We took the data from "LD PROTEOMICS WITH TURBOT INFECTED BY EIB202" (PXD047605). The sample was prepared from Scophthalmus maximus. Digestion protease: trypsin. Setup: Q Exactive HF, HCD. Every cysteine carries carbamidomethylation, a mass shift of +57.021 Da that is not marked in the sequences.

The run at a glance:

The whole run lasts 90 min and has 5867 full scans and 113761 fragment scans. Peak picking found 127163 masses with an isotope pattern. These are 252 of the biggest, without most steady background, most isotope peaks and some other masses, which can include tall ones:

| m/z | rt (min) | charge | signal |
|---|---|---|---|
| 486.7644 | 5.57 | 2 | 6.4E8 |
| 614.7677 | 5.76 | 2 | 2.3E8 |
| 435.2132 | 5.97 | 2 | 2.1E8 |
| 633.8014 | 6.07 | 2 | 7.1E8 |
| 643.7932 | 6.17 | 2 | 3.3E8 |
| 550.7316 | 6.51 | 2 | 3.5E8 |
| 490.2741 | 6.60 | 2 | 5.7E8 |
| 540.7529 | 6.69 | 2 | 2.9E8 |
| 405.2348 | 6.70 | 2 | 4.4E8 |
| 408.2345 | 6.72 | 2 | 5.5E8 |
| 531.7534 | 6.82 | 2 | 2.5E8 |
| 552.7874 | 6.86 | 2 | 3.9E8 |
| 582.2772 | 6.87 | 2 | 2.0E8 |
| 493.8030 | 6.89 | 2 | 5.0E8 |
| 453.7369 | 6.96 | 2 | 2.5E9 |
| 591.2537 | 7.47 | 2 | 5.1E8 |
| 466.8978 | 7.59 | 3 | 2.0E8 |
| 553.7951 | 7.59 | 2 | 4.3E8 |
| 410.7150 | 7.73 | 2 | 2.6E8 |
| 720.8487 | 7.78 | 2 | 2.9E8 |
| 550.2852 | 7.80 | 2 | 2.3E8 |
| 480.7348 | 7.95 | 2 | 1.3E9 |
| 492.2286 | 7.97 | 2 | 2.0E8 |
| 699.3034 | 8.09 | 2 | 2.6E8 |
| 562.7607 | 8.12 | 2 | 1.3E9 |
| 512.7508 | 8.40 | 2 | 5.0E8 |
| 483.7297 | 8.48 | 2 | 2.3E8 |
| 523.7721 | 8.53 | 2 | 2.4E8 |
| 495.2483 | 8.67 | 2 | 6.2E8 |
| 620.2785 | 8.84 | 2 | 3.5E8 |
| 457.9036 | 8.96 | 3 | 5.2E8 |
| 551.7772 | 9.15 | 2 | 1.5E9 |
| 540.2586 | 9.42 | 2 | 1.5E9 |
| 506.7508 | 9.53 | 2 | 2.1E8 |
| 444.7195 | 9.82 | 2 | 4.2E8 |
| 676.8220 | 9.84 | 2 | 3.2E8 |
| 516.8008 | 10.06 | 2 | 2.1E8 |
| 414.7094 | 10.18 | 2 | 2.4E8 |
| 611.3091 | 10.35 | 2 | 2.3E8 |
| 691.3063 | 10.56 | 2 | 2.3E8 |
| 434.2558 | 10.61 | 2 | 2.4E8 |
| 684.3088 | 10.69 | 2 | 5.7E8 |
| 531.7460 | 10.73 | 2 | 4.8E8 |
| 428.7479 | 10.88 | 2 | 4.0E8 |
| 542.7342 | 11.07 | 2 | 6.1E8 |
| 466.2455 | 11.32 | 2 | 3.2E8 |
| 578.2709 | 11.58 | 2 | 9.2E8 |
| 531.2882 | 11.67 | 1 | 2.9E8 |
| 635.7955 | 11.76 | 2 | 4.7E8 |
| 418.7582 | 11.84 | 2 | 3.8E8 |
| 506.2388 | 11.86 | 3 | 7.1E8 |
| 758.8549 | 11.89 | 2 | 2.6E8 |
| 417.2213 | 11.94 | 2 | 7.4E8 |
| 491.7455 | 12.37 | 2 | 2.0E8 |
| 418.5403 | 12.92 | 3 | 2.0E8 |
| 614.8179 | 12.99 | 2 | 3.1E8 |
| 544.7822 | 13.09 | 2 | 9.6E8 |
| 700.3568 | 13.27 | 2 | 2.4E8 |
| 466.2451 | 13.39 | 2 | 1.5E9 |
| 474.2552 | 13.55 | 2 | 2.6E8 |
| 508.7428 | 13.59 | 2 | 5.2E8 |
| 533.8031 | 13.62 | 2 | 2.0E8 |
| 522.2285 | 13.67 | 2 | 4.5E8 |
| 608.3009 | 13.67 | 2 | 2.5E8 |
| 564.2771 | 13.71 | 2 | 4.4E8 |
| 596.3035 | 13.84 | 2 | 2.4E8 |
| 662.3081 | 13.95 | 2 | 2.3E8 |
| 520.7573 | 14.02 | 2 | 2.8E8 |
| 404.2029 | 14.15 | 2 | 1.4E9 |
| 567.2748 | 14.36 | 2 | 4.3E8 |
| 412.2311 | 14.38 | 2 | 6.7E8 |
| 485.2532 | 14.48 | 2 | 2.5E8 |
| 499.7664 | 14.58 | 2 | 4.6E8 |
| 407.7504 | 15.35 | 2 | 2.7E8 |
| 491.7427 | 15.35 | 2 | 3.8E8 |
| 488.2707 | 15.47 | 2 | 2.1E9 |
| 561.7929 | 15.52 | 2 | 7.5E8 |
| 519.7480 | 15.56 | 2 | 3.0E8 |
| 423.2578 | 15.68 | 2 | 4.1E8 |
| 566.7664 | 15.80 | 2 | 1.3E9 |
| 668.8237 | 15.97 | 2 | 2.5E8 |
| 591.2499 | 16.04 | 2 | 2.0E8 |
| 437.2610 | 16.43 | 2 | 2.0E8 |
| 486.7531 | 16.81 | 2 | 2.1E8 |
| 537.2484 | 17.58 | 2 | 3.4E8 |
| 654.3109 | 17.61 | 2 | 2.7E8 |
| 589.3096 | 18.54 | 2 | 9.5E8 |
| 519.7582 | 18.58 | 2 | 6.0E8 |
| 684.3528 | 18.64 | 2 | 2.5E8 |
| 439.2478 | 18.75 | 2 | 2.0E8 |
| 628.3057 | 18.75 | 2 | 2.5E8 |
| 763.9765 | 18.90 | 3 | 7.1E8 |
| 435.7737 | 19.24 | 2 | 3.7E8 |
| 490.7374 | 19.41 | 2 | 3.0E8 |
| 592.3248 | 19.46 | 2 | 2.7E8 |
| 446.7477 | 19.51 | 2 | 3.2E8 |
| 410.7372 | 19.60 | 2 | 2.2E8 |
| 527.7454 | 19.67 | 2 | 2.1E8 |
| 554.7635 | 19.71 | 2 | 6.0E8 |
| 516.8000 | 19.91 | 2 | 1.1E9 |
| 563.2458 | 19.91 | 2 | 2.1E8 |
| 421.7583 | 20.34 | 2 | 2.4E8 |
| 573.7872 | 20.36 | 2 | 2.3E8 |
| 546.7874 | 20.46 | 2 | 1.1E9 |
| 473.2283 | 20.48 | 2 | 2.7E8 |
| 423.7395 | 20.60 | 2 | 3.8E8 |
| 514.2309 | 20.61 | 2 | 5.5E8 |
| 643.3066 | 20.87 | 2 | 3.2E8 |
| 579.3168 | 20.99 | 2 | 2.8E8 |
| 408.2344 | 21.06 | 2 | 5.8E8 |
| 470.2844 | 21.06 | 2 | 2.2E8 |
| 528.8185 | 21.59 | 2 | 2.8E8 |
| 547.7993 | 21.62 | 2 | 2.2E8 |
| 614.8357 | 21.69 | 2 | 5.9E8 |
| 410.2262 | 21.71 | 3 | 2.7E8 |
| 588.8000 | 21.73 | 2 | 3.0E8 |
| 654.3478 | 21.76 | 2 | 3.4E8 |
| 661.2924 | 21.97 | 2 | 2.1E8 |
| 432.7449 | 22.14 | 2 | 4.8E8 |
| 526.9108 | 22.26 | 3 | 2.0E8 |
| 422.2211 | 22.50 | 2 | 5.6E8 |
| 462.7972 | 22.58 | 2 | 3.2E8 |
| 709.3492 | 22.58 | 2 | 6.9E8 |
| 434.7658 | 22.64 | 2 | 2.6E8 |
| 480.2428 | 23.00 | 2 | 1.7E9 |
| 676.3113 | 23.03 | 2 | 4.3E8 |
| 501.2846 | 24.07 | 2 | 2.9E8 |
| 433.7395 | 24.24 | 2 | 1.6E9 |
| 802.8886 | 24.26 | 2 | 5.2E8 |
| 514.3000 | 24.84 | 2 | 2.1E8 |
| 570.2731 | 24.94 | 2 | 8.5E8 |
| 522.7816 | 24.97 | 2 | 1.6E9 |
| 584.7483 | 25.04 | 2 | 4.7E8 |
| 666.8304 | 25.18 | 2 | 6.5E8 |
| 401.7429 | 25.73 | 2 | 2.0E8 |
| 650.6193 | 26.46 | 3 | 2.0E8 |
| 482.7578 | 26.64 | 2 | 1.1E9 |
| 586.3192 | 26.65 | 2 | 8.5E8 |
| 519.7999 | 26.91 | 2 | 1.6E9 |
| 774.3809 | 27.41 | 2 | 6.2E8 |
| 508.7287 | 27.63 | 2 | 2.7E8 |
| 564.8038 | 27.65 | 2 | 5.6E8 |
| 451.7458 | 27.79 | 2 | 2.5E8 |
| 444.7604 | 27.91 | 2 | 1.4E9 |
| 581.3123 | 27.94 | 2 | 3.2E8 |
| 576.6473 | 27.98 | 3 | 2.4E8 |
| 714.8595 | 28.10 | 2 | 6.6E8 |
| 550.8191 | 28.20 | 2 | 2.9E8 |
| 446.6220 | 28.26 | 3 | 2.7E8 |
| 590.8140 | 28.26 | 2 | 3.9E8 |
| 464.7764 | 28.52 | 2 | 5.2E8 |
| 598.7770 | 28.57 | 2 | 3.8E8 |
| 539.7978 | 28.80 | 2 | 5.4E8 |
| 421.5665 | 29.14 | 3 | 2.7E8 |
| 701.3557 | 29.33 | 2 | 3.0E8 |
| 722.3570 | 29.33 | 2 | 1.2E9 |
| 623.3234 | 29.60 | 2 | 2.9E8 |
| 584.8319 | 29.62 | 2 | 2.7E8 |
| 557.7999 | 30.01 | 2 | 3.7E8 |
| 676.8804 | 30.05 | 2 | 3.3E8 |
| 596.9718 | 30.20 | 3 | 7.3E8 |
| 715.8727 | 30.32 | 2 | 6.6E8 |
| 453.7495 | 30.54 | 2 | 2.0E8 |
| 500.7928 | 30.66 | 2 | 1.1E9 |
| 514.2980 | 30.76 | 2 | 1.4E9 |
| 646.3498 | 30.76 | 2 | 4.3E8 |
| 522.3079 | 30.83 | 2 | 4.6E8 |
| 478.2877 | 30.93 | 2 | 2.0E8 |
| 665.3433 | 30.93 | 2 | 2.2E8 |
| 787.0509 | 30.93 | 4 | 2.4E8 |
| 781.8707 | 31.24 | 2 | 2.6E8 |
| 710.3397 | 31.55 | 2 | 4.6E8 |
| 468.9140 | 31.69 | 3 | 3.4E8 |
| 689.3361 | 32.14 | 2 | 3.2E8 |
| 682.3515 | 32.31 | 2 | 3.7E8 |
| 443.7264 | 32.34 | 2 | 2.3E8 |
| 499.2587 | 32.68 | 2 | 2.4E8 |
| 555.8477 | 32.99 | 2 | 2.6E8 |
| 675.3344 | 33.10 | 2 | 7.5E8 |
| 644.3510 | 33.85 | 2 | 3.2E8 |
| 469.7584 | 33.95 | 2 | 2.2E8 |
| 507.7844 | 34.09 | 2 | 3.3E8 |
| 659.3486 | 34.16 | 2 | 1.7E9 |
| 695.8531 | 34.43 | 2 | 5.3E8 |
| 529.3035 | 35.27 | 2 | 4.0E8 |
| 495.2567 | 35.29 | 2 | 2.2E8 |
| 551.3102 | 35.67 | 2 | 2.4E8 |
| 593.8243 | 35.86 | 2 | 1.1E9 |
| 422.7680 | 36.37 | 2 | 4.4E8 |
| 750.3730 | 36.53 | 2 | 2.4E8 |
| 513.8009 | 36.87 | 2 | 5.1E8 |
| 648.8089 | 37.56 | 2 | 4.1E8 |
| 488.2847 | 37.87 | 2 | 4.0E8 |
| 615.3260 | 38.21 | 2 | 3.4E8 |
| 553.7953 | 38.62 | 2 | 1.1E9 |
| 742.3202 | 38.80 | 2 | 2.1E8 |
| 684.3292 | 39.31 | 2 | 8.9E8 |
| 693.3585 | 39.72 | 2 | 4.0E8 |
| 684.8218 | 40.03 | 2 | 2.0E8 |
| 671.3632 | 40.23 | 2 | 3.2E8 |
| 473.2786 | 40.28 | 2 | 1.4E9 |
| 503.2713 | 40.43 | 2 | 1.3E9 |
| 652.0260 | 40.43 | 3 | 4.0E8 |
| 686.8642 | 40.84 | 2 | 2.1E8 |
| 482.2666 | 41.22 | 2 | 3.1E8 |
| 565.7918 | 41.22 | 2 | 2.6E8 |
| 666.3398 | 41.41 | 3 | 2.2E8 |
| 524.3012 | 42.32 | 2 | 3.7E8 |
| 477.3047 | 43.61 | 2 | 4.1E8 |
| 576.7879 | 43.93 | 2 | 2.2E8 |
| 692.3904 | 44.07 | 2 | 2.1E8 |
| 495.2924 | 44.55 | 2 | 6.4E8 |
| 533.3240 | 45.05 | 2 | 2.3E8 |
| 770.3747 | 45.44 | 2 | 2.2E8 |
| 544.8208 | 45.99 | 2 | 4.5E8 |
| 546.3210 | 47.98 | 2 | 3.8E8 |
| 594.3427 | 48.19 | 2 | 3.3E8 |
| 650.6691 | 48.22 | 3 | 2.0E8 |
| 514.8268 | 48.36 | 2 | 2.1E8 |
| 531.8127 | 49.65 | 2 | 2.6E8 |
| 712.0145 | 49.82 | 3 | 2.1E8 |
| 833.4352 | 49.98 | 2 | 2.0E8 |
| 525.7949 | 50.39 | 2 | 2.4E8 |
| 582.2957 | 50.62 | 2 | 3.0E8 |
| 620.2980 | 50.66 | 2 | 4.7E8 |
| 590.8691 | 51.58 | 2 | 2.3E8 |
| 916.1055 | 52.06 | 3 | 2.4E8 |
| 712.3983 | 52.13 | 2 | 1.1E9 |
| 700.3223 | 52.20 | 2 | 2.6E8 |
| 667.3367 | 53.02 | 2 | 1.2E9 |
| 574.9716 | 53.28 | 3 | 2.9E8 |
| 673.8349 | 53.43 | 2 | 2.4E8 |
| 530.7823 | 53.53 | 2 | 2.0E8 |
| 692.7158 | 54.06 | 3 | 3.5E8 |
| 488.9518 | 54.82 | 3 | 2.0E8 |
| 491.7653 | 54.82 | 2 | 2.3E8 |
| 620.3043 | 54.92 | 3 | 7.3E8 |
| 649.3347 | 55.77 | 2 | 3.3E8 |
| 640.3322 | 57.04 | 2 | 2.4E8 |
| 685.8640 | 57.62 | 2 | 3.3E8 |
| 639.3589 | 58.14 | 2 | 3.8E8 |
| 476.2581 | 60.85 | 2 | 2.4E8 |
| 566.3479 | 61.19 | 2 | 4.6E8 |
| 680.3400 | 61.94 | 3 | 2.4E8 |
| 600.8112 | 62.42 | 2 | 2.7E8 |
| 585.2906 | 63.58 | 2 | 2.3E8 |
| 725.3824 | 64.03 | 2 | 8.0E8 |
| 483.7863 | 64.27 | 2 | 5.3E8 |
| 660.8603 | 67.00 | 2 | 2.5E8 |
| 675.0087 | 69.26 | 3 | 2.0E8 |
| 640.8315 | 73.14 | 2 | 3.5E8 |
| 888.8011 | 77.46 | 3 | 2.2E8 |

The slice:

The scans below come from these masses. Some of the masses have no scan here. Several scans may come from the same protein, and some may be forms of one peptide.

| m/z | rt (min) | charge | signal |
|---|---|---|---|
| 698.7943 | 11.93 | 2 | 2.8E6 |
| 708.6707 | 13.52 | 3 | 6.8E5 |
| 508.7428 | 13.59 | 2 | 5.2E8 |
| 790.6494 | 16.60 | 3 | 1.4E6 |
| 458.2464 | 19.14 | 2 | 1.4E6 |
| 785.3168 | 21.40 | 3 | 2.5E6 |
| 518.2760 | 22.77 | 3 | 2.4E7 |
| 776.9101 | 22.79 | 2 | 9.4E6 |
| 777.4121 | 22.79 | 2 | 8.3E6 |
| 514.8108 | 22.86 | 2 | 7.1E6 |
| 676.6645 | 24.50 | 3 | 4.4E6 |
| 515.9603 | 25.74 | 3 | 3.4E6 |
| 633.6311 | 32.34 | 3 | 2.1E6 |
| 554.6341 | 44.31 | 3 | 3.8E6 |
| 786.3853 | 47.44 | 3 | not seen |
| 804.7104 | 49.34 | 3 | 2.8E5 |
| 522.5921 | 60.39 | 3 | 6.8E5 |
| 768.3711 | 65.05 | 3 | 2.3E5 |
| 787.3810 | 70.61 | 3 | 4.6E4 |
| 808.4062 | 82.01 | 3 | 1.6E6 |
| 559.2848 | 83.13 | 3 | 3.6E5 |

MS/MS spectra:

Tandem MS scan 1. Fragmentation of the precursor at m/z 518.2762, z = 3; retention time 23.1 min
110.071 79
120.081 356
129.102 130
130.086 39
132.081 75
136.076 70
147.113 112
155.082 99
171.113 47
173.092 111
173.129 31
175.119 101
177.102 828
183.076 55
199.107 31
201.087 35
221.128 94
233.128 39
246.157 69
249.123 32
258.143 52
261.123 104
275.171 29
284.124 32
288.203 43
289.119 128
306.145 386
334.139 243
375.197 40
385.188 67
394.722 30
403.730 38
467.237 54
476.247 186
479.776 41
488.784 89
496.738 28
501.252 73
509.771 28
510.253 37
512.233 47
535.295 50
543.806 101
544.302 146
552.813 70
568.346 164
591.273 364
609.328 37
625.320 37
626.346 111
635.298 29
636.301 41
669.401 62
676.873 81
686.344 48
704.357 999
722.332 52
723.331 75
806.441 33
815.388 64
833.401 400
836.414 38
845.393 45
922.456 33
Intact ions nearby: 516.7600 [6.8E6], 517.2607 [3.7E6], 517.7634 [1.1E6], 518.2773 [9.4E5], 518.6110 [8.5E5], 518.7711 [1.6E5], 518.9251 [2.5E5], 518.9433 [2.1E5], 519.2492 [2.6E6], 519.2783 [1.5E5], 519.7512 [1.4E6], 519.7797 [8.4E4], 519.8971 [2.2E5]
Best hit: EATFQGLHTPPVQK - confident, 99%
Marked peaks:
ion	m/z
immonium H	110.071
immonium F	120.081
y1-H2O	129.102
y1-NH3	130.086
y1	147.113
a2	173.092
b2-H2O	183.076
b2	201.087
y2-NH3	258.143
y2	275.171
b3-H2O	284.124
y7-H2O²⁺	394.722
y7²⁺	403.730
y9-H2O²⁺	479.776
y9²⁺	488.784
y10-H2O²⁺	543.806
y10-NH3²⁺	544.302
y10²⁺	552.813
y5	568.346
y11²⁺	626.346
y12²⁺	676.873

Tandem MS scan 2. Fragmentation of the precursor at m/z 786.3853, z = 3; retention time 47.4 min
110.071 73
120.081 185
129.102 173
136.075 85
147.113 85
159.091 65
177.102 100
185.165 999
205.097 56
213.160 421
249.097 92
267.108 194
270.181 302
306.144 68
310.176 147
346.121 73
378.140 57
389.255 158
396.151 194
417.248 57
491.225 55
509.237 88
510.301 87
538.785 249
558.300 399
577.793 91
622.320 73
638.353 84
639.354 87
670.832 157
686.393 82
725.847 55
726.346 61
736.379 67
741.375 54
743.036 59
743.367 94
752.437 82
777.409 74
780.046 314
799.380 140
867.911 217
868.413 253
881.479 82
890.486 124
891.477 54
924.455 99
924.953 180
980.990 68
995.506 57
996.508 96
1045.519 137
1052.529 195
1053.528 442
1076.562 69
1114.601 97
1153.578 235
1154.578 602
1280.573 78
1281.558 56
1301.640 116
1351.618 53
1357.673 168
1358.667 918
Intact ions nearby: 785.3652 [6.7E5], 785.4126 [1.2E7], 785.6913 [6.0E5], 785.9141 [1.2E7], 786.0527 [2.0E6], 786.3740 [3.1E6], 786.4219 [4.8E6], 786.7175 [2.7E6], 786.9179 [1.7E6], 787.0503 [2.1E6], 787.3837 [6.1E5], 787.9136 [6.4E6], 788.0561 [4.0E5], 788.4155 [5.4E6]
Best hit: EHEILHFVCDWGFKPTQGR at M+1 - probable, 90%
Marked peaks:
ion	m/z
immonium H	110.071
immonium F	120.081
immonium W	159.091
b2-H2O	249.097
b2	267.108
b3-H2O	378.140
b3	396.151
b4-H2O	491.225
b4	509.237
y9²⁺	538.785
y5	558.300
b5	622.320
y6	686.393
y12²⁺	725.847
y12²⁺ iso1	726.346
b6-H2O	741.375
y18³⁺	743.036
y18³⁺ iso1	743.367
precursor-H2O³⁺	780.046
y13²⁺	799.380
y14²⁺	867.911
y14²⁺ iso1	868.413
y8	890.486
y15²⁺	924.455
y15²⁺ iso1	924.953
y16²⁺	980.990
y17²⁺	1045.519
y9	1076.562
b10	1280.573
y11	1351.618

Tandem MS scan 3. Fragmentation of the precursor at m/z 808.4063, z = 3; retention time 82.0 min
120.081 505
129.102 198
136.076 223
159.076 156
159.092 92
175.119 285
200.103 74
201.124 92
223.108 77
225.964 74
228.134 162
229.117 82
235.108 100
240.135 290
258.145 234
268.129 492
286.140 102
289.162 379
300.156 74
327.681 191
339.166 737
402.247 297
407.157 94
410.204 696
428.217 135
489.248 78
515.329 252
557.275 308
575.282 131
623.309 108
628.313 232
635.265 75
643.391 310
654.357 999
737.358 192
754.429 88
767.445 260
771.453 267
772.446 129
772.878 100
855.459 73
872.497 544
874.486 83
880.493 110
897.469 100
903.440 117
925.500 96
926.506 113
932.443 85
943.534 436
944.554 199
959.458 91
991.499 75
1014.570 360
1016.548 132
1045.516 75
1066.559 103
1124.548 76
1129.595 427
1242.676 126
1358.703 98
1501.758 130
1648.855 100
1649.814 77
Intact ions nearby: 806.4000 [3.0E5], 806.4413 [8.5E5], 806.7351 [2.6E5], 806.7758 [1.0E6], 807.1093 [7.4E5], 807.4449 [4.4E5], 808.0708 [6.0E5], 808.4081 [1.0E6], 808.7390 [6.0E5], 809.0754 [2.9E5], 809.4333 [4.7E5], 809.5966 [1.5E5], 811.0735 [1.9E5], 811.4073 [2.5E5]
Best hit: no confident match

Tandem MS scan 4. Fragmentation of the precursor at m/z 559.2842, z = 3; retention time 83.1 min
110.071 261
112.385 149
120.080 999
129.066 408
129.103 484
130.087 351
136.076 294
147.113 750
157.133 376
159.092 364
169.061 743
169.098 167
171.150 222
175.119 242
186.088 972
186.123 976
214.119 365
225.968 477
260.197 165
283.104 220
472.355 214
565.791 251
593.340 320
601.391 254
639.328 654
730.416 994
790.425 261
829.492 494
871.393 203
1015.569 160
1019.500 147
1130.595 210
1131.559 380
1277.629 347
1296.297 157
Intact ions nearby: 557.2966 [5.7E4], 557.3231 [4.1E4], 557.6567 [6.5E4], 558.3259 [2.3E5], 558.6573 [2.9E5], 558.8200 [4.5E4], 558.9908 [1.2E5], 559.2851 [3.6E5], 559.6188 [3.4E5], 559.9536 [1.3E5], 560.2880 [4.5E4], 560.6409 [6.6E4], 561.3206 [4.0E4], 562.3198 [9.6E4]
Best hit: GQNVFDWVHWFLK - confident, 99%
Marked peaks:
ion	m/z
immonium H	110.071
immonium F	120.080
y1-H2O	129.103
y1-NH3	130.087
y1	147.113
immonium W	159.092
b2-NH3	169.061
b2	186.088
int(NV-CO)	186.123
int(NV)	214.119
y2	260.197
b3-NH3	283.104
y8²⁺	565.791
y4	593.340
y9²⁺	639.328
y5	730.416
y7	1015.569
y8	1130.595
y9	1277.629

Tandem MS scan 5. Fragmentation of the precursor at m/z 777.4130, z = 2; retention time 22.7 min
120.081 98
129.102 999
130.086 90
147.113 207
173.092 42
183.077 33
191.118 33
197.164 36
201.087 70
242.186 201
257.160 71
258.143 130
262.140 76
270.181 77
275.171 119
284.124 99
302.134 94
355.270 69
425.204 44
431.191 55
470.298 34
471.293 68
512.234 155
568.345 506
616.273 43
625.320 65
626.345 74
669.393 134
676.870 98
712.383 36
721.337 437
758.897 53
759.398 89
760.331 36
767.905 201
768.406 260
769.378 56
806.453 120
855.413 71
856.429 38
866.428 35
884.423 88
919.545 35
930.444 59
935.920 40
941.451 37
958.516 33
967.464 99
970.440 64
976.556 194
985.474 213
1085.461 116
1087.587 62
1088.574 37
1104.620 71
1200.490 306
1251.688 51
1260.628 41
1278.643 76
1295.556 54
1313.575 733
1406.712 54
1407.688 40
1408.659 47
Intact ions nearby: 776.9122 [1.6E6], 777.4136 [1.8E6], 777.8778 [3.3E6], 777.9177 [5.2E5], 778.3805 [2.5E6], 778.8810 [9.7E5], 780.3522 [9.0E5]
Best hit: EATFQGLHTPPVQK at M+1 - confident, 99%
Marked peaks:
ion	m/z
immonium F	120.081
y1-H2O	129.102
y1-NH3	130.086
y1	147.113
a2	173.092
b2-H2O	183.077
b2	201.087
y2-H2O	257.160
y2-NH3	258.143
y2	275.171
b3-H2O	284.124
b3	302.134
b4-H2O	431.191
y4	471.293
y5	568.345
b6-H2O	616.273
y11²⁺	626.345
y6	669.393
y12²⁺	676.870
y13²⁺	712.383
precursor-H2O²⁺	767.905
precursor-H2O²⁺ iso1	768.406
y7	806.453
a8	856.429
b8	884.423
y8	919.545
b9-H2O	967.464
y9	976.556
b9	985.474
y10-NH3	1087.587
y10	1104.620
y11	1251.688
b12-H2O	1260.628
b12	1278.643
b13	1406.712

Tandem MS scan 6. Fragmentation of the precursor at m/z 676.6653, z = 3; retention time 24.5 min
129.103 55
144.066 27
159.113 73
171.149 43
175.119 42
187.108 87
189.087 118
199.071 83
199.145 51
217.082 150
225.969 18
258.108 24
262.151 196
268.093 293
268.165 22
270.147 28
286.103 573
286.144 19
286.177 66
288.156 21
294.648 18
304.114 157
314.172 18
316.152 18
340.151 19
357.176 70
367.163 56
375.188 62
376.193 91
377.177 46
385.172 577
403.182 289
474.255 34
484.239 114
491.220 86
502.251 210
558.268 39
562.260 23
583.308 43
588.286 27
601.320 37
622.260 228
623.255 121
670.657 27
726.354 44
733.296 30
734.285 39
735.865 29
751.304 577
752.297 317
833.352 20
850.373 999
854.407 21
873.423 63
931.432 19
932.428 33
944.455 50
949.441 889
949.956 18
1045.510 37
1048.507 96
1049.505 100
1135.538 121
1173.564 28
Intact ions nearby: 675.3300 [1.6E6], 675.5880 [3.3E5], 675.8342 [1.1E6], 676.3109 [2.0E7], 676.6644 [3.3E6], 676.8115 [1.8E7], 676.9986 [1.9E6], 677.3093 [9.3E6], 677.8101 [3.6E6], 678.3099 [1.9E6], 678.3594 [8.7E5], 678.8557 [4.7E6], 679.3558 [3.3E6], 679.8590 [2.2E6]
Best hit: KWENPAQQTAGLDHFER at M+1 - probable, 90%
Marked peaks:
ion	m/z
y1	175.119
y4²⁺	294.648
b4	558.268
y4	588.286
precursor-NH3³⁺	670.657
b6	726.354
b7	854.407
y7	873.423
y8	944.455
y16²⁺	949.956
y9	1045.510
y10	1173.564

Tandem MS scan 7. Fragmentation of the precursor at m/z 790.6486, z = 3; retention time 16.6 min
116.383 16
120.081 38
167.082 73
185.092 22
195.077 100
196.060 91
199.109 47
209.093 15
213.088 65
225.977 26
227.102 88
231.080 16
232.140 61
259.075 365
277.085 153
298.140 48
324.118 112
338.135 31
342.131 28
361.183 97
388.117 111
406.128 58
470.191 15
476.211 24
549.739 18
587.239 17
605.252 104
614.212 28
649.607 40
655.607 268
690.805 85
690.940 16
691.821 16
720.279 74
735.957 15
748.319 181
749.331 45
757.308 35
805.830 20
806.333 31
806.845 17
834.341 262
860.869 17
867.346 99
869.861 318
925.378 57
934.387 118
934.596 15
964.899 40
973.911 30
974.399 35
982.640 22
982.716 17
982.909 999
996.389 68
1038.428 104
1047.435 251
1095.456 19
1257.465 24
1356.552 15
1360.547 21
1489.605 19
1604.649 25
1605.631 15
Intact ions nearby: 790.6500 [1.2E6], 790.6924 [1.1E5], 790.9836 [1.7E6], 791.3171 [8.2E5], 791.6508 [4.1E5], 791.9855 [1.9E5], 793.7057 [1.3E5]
Best hit: EM[Oxidation]EPEAGDDREVEFDEDEGR - confident, 99%
Marked peaks:
ion	m/z
immonium F	120.081
int(EP-CO)	199.109
int(EP-H2O)	209.093
b2-CH4SO	213.088
int(EP)	227.102
y2	232.140
b2-H2O	259.075
b2	277.085
int(PEA)	298.140
b3-CH4SO	342.131
y3	361.183
b3-H2O	388.117
b3	406.128
int(PEAGD)	470.191
y4	476.211
y5-H2O	587.239
y5	605.252
b5-H2O	614.212
y17³⁺	655.607
y11²⁺	690.805
y6	720.279
y12²⁺	748.319
y13²⁺	805.830
y13²⁺ iso1	806.333
y14²⁺	834.341
y7	867.346
y15²⁺	869.861
y16-H2O²⁺	925.378
y16²⁺	934.387
y17-H2O²⁺	973.911
y17-NH3²⁺	974.399
y17²⁺	982.909
y8	996.389
y18-H2O²⁺	1038.428
y18²⁺	1047.435
y9	1095.456
b11-H2O	1257.465

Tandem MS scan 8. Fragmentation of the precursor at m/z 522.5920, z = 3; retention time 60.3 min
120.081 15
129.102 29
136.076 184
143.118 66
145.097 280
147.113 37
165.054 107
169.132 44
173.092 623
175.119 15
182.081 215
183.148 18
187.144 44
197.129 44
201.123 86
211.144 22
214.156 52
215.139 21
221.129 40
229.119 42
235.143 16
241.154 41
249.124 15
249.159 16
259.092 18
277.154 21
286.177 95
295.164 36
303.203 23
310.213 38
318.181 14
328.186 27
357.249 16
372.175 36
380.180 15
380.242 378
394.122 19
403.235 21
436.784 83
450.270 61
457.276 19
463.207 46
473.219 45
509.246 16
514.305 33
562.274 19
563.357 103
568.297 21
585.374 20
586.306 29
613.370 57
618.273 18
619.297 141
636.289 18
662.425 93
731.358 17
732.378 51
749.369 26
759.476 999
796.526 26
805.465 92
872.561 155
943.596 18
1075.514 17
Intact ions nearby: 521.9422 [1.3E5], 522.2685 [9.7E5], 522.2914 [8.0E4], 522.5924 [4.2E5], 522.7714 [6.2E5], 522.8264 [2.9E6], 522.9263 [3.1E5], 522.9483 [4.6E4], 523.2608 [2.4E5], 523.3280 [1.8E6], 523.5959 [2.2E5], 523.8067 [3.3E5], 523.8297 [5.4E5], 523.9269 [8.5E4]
Best hit: DLVYDDLLGVCQR - probable, 90%
Marked peaks:
ion	m/z
immonium Y	136.076
y1	175.119
a2	201.123
b2	229.119
b3	328.186
y3	463.207
y4	562.274
y5	619.297
y6	732.378
y9	1075.514

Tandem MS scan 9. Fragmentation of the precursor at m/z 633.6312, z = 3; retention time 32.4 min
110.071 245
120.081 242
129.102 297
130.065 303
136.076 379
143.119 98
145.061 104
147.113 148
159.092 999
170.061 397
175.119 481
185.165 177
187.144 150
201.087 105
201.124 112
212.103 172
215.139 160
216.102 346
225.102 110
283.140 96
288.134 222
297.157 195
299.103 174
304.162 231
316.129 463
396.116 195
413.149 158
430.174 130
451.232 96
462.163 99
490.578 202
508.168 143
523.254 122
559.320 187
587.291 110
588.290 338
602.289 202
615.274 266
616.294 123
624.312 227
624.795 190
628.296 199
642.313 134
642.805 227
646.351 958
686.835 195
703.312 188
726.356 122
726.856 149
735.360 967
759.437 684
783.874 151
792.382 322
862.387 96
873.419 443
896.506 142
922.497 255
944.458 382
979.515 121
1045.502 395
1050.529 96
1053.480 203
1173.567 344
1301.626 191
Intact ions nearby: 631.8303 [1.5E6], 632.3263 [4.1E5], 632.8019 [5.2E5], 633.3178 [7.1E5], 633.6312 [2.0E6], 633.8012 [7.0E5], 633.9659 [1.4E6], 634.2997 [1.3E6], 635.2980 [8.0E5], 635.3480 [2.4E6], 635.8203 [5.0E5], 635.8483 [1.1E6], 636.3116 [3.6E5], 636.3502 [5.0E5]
Best hit: WENPAQQTAGLDHFER - confident, 99%
Marked peaks:
ion	m/z
immonium H	110.071
immonium F	120.081
immonium W	159.092
y1	175.119
int(NP)	212.103
int(NPA)	283.140
a2	288.134
int(PAQ)	297.157
y2	304.162
b2	316.129
b3-NH3	413.149
b3	430.174
y3	451.232
y13³⁺	490.578
y9²⁺	523.254
y10²⁺	587.291
y4	588.290
y11-H2O²⁺	642.313
y11-NH3²⁺	642.805
y12²⁺	686.835
y5	703.312
y13-H2O²⁺	726.356
y13-NH3²⁺	726.856
y13²⁺	735.360
y14-NH3²⁺	783.874
y14²⁺	792.382
y7	873.419
y8	944.458
y9	1045.502
y10	1173.567
y11	1301.626

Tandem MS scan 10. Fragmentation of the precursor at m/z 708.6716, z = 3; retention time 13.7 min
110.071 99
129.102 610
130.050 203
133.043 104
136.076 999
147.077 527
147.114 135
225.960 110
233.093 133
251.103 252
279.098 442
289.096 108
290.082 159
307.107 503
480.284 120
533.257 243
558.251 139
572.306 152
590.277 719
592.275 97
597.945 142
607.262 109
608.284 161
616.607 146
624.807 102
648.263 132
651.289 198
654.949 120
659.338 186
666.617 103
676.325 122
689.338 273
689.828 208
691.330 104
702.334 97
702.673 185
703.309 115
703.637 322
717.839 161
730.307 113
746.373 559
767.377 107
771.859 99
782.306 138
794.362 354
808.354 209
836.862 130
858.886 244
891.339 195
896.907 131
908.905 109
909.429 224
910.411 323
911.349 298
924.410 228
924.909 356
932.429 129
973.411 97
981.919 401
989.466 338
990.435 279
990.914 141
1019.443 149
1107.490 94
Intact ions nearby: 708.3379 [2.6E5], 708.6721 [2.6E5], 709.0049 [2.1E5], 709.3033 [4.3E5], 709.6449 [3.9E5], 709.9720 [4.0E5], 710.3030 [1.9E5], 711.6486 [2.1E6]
Best hit: KKPFM[Oxidation]LDEEGGEGVGGEEAK at M+1 - probable, 85%
Marked peaks:
ion	m/z
b2²⁺	129.102
y1	147.114
y5	533.257
y6	590.277
b11²⁺	624.807
y7	689.338
precursor-H2O³⁺	702.334
precursor-NH3³⁺	702.673
b13²⁺	717.839
y8	746.373
b14²⁺	767.377
y18-H2O²⁺	924.909
y10	932.429
y11	989.466

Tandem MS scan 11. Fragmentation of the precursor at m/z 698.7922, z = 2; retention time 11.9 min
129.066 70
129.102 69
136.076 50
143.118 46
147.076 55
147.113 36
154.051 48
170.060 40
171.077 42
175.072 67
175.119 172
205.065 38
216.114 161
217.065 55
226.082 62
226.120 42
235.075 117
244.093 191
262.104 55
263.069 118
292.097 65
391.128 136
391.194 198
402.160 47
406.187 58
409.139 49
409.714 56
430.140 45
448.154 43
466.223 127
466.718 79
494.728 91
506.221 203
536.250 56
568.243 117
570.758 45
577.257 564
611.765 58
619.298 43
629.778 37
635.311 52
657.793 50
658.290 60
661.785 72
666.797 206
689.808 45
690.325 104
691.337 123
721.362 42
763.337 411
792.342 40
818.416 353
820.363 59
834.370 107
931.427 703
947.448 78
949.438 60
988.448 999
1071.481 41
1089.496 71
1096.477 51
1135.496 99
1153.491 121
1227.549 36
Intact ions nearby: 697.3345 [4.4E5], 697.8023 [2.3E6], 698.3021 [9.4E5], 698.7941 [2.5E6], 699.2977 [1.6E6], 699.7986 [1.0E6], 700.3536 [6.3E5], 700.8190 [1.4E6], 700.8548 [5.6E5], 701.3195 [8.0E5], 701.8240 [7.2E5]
Best hit: SSSM[Oxidation]GPAWADSER - confident, 99%
Marked peaks:
ion	m/z
a2	147.076
b2	175.072
y1	175.119
int(M[Oxidation]G)	205.065
int(SM[Oxidation]-H2O)	217.065
int(GPA)	226.120
int(SM[Oxidation])	235.075
b3-H2O	244.093
b3	262.104
int(SM[Oxidation]G)	292.097
b4-H2O	391.128
y3	391.194
b5-CH4SO	402.160
b4	409.139
b5-H2O	448.154
y9²⁺	494.728
y4	506.221
y10-CH4SO²⁺	536.250
y10²⁺	568.243
y5	577.257
y11²⁺	611.765
precursor-CH4SO²⁺	666.797
y6	763.337
y7	834.370
y8	931.427
y9	988.448
y10-CH4SO	1071.481

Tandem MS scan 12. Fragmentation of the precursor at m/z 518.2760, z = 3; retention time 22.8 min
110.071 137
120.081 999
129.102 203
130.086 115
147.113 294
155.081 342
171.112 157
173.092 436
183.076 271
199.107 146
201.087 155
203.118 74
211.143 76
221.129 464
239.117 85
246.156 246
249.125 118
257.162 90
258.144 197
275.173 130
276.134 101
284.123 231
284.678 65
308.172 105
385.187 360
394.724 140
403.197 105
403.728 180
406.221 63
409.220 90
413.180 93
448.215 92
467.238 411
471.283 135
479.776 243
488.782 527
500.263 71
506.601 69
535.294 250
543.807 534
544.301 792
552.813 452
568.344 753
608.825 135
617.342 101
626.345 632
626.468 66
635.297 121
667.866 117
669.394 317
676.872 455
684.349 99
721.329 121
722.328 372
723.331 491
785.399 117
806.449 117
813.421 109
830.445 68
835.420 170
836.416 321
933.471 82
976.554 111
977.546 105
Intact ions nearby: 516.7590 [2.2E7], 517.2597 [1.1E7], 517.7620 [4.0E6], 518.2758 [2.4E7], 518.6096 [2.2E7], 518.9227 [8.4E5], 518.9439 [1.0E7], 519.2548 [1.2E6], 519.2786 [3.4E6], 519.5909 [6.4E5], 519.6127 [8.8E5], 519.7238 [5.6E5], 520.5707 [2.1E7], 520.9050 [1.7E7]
Same precursor as scan 1 and at about the same time. The peaks in common include scan 1's y1, y2, y5, y7²⁺, y9²⁺, y10²⁺, y11²⁺ and y12²⁺.
Best hit: EATFQGLHTPPVQK - confident, 99%
Marked peaks:
ion	m/z
immonium H	110.071
immonium F	120.081
y1-H2O	129.102
y1-NH3	130.086
y1	147.113
int(GL)	171.112
a2	173.092
b2-H2O	183.076
int(TP)	199.107
b2	201.087
int(TF-CO)	221.129
int(TF)	249.125
y2-H2O	257.162
y2-NH3	258.144
y2	275.173
int(FQ)	276.134
b3-H2O	284.123
y5²⁺	284.678
int(GLH)	308.172
y7-H2O²⁺	394.724
y7²⁺	403.728
int(GLHT)	409.220
y9-H2O²⁺	479.776
y9²⁺	488.782
y10-H2O²⁺	543.807
y10-NH3²⁺	544.301
y10²⁺	552.813
y5	568.344
y11-H2O²⁺	617.342
y11²⁺	626.345
y12-H2O²⁺	667.866
y6	669.394
y12²⁺	676.872
y7	806.449
y9	976.554

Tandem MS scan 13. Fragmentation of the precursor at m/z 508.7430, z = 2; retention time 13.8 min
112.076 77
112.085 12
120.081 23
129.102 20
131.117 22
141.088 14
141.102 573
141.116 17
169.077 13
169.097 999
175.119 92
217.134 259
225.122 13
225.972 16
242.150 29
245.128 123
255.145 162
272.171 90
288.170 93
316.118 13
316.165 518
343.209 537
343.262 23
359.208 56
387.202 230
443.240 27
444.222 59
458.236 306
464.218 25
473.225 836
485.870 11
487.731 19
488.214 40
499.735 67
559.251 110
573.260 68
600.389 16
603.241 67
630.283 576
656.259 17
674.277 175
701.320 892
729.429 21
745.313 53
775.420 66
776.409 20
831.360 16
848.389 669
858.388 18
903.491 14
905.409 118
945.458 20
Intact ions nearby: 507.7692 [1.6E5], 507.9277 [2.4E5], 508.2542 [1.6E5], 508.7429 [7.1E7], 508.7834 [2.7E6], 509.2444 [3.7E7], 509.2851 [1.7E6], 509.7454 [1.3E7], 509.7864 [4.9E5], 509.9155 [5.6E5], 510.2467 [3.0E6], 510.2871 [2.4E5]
Best hit: not identified

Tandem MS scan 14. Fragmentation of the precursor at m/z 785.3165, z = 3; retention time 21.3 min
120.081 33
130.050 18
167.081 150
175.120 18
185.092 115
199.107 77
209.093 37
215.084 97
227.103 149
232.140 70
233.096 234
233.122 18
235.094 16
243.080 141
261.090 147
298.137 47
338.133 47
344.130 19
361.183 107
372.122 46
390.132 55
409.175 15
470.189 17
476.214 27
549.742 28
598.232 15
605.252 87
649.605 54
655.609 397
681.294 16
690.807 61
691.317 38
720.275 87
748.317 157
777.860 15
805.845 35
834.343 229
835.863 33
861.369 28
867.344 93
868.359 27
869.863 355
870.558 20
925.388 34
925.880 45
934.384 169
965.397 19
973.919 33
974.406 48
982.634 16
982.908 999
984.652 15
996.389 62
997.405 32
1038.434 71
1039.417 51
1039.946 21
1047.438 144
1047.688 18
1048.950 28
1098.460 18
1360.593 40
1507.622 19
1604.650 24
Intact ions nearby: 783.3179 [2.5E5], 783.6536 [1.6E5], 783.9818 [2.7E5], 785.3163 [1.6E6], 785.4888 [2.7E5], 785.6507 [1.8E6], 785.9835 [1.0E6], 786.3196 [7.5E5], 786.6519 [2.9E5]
Relative to scan 7, the neutral mass is about 16.00 Da lighter. Recurring here: that scan's y11²⁺, y12²⁺, y14²⁺, y15²⁺, y16²⁺, y17²⁺, y17³⁺ and y18²⁺. Shifted by that mass: that scan's b2 to 261.090, b3 to 390.132.
Best hit: EMEPEAGDDREVEFDEDEGR - confident, 99%
Marked peaks:
ion	m/z
immonium F	120.081
y1	175.120
int(EP-CO)	199.107
int(EP-H2O)	209.093
int(EP)	227.103
y2	232.140
a2	233.096
b2-H2O	243.080
b2	261.090
int(PEA)	298.137
y3	361.183
b3-H2O	372.122
b3	390.132
int(PEAGD)	470.189
y4	476.214
y5	605.252
y17³⁺	655.609
y11²⁺	690.807
y6	720.275
y12²⁺	748.317
y14²⁺	834.343
y7	867.344
y15²⁺	869.863
y16-H2O²⁺	925.388
y16-NH3²⁺	925.880
y16²⁺	934.384
y17-NH3²⁺	974.406
y17²⁺	982.908
y8	996.389
y18-H2O²⁺	1038.434
y18²⁺	1047.438

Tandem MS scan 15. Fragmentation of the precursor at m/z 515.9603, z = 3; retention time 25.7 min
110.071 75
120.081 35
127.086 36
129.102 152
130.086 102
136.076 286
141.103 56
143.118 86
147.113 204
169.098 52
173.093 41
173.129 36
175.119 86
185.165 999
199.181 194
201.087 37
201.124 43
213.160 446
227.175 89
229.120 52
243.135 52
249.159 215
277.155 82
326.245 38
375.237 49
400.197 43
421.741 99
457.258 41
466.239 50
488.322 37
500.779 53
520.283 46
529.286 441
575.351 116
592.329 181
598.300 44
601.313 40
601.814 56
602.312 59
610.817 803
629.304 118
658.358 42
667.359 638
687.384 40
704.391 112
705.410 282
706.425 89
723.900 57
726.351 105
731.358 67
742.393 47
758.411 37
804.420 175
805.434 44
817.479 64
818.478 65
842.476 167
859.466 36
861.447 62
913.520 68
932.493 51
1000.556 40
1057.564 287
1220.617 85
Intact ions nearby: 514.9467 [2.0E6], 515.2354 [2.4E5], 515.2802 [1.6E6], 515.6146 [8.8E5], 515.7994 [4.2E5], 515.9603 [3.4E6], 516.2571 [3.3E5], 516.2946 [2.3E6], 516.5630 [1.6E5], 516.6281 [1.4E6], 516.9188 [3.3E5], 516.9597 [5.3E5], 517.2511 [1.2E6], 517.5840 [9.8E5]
Best hit: VIIYGSAHLGTTSVK - confident, 99%
Marked peaks:
ion	m/z
immonium H	110.071
y1-H2O	129.102
y1-NH3	130.086
immonium Y	136.076
y1	147.113
a2	185.165
int(II-CO)	199.181
b2	213.160
int(II)	227.175
int(IY-CO)	249.159
int(IY)	277.155
b3	326.245
y8²⁺	421.741
y9²⁺	457.258
y10²⁺	500.779
y11-H2O²⁺	520.283
y11²⁺	529.286
y6	592.329
y12-H2O²⁺	601.814
y12-H2O²⁺ iso1	602.312
y12²⁺	610.817
y13-H2O²⁺	658.358
y13²⁺	667.359
y7	705.410
y14²⁺	723.900
y8	842.476
y11	1057.564
y12	1220.617
Likely co-fragmented peptide: NREPTQLESLSIR [z=3] - y1 175.119, y3 375.237, b3 400.197, y4 488.322, y5 575.351, y6 704.391, b6 726.351, y7 817.479

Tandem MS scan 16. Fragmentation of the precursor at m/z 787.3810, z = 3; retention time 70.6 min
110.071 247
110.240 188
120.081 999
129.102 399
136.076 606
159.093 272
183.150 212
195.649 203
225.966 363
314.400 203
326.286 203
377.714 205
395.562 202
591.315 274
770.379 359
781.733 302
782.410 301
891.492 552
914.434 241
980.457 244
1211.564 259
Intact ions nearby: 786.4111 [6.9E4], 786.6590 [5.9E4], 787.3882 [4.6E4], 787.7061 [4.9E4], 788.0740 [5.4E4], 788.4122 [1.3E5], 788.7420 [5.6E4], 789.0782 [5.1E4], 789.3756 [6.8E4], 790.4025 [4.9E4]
Best hit: unidentified

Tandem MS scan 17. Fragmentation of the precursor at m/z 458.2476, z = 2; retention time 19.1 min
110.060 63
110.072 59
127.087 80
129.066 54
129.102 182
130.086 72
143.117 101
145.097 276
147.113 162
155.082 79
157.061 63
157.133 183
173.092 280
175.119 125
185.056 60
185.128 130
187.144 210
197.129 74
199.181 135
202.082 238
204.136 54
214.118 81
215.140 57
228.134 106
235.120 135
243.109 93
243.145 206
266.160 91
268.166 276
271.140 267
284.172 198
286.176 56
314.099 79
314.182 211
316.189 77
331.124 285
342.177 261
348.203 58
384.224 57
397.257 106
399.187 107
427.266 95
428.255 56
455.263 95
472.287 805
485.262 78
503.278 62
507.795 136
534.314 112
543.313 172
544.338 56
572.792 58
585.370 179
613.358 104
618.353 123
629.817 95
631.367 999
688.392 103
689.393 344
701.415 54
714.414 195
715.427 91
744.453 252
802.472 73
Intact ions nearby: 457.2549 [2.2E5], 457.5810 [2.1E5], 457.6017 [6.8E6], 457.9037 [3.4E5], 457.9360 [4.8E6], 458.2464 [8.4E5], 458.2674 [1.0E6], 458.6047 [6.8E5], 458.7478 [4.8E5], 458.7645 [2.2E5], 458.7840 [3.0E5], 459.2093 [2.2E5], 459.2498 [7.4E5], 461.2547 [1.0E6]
Best hit: SNEIPSLR - likely, 80%
Marked peaks:
ion	m/z
y1	175.119
b2-NH3	185.056
b2	202.082
y4-NH3²⁺	228.134
b3-NH3	314.099
b3	331.124
y4-NH3	455.263
y4	472.287
y5	585.370
y6	714.414

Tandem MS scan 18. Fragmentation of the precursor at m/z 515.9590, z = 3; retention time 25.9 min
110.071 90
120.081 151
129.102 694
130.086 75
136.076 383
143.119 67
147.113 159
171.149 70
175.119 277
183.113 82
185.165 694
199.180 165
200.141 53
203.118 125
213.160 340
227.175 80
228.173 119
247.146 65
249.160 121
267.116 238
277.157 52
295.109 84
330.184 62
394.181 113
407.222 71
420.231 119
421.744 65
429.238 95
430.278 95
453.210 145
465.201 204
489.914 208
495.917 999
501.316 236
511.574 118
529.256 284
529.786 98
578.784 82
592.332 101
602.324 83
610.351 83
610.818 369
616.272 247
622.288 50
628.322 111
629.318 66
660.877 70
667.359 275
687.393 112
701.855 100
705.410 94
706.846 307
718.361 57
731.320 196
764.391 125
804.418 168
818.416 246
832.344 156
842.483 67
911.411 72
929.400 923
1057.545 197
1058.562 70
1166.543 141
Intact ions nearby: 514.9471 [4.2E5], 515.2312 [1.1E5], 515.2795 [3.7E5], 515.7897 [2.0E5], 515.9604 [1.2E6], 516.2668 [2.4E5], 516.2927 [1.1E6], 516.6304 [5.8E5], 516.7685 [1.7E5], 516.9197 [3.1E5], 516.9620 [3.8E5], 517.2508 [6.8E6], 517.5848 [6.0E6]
The same precursor as scan 15 and at about the same time. The peaks in common include that scan's y1, y6, y7, y8, y8²⁺, y11, y12²⁺ and y13²⁺.
Best hit: VIIYGSAHLGTTSVK - confident, 99%
Marked peaks:
ion	m/z
immonium H	110.071
y1-H2O	129.102
y1-NH3	130.086
immonium Y	136.076
y1	147.113
a2	185.165
b2	213.160
y2-H2O	228.173
y8²⁺	421.744
y6	592.332
y12²⁺	610.818
y13²⁺	667.359
y7-H2O	687.393
y7	705.410
y8	842.483
y11	1057.545

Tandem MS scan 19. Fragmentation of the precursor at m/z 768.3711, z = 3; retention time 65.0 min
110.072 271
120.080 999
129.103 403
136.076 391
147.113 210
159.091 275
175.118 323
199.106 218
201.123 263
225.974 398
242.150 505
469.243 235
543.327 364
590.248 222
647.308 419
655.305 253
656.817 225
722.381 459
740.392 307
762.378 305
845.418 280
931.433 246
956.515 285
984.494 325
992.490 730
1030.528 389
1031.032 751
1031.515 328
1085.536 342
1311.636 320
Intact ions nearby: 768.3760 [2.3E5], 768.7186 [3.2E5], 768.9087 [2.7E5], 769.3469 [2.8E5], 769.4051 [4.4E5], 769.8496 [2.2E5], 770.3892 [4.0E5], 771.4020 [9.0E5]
Best hit: KLDCQVTFPETFDFSEIAR - probable, 90%
Marked peaks:
ion	m/z
immonium F	120.080
y1	175.118
int(VT)	201.123
int(PETFD)	590.248
y11-H2O²⁺	647.308
y6	722.381
precursor-H2O³⁺	762.378
b7	845.418
y8	984.494
b8	992.490
y9	1085.536
y11	1311.636

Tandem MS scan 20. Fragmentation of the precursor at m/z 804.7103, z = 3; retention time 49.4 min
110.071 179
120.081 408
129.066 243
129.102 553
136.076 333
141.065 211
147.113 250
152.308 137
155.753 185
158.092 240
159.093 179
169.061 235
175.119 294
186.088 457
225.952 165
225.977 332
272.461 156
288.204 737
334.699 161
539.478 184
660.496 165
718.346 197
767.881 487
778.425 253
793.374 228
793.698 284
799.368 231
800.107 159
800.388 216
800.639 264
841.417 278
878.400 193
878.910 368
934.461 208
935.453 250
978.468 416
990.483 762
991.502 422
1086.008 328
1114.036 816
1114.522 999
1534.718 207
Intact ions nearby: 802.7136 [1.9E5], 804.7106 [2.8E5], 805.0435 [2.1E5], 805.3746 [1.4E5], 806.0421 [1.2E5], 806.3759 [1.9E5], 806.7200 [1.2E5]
Best hit: GQGGGTSWFGGSQSKPEFDVDLR - probable, 90%
Marked peaks:
ion	m/z
immonium F	120.081
a2	158.092
immonium W	159.093
b2-NH3	169.061
y1	175.119
b2	186.088
y2	288.204
y14²⁺	767.881
y15²⁺	841.417
y16²⁺	934.461
y8	990.483
y21²⁺	1114.036

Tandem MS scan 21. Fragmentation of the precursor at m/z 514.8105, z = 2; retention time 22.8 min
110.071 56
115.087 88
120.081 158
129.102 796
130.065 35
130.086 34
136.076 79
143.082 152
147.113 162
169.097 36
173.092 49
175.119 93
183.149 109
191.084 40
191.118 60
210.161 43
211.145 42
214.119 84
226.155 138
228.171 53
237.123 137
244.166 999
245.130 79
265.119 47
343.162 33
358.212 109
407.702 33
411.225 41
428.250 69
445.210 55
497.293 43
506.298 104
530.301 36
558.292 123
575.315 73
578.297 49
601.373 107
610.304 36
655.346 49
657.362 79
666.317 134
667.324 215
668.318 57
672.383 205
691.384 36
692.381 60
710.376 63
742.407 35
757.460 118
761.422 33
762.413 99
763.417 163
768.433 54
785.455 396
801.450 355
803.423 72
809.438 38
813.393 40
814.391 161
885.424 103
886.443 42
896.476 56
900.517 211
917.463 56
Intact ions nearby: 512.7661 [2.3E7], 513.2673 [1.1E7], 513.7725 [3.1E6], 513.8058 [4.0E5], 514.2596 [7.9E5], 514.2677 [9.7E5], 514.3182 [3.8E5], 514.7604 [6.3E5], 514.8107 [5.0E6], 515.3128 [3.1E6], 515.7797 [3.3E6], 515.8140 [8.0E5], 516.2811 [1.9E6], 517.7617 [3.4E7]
Best hit: KVEAPFIPK - likely, 65% or KVEAPFLPK - unlikely, 30%
Marked peaks, taking the likeliest candidate:
ion	m/z
immonium F	120.081
y1-H2O	129.102
y1-NH3	130.086
y1	147.113
int(AP)	169.097
b2-H2O	210.161
b2-NH3	211.145
y2-H2O	226.155
b2	228.171
y2	244.166
int(PF)	245.130
int(PFI)	358.212
b4-NH3	411.225
b4	428.250
int(EAPF)	445.210
precursor-NH3²⁺	506.298
y5	601.373
b6-NH3	655.346
a7	757.460
b7-NH3	768.433
b7	785.455
y7	801.450
y8	900.517

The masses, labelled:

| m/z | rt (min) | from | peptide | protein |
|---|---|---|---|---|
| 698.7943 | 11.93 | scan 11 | SSSM[Oxidation]GPAWADSER | Eukaryotic translation initiation factor 2 subunit 2 (A0A2U9BYQ4) |
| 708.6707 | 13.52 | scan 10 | KKPFM[Oxidation]LDEEGGEGVGGEEAK at M+1 | Eukaryotic translation initiation factor 2 subunit 2 (A0A2U9BYQ4) |
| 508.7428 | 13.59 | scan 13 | unknown | - |
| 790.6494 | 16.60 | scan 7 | EM[Oxidation]EPEAGDDREVEFDEDEGR | Eukaryotic translation initiation factor 2 subunit 2 (A0A2U9BYQ4) |
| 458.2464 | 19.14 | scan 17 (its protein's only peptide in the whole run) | SNEIPSLR (uncertain) | Syndecan (A0A2U9BEE2), if the peptide is right (rests on one peptide) |
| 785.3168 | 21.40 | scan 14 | EMEPEAGDDREVEFDEDEGR | Eukaryotic translation initiation factor 2 subunit 2 (A0A2U9BYQ4) |
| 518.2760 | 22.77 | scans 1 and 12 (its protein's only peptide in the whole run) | EATFQGLHTPPVQK | COIII (rests on one peptide) |
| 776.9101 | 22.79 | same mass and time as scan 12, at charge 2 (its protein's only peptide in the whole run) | EATFQGLHTPPVQK | COIII (rests on one peptide) |
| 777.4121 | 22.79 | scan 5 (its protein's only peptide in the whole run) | EATFQGLHTPPVQK at M+1 | COIII (rests on one peptide) |
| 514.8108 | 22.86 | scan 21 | KVEAPFIPK (I or L uncertain) | prkacaa |
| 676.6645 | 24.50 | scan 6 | KWENPAQQTAGLDHFER at M+1 | prkacaa |
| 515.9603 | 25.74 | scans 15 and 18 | VIIYGSAHLGTTSVK | C2 domain-containing protein (A0A8D3CW24) |
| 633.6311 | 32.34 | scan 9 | WENPAQQTAGLDHFER | prkacaa |
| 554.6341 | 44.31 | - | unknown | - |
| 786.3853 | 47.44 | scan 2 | EHEILHFVCDWGFKPTQGR at M+1 | Sushi domain-containing protein (A0A8D3B9K5) |
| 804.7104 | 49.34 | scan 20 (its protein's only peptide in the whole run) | GQGGGTSWFGGSQSKPEFDVDLR | Putative rho GTPase-activating protein 12-like (A0A2U9BHW0) (rests on one peptide) |
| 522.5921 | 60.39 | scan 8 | DLVYDDLLGVCQR | C2 domain-containing protein (A0A8D3CW24) |
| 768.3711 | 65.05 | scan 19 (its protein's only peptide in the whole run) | KLDCQVTFPETFDFSEIAR | USP domain-containing protein (A0A6A4S6C0) (rests on one peptide) |
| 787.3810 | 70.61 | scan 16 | unknown | - |
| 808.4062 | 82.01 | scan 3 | unknown | - |
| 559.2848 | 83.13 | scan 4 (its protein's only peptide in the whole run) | GQNVFDWVHWFLK | Transmembrane channel-like protein (A0A6A4TPK0) (rests on one peptide) |

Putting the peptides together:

- Scans 6, 9 and 21: 3 peptides of cAMP-dependent protein kinase catalytic subunit alpha (prkacaa, A0A8D2ZJ30). These scans cover residues 56-72 and 336-344 of its 377 residues.
- Scans 7, 10, 11 and 14: 3 peptides of Eukaryotic translation initiation factor 2 subunit 2 (SMAX5B_003257, A0A2U9BYQ4). These scans cover residues 20-39, 45-64 and 159-171 of its 332 residues.
- Scans 8, 15 and 18: 2 peptides of C2 domain-containing protein (LOC118314561, A0A8D3CW24). These scans cover residues 46-60 and 91-103 of its 131 residues.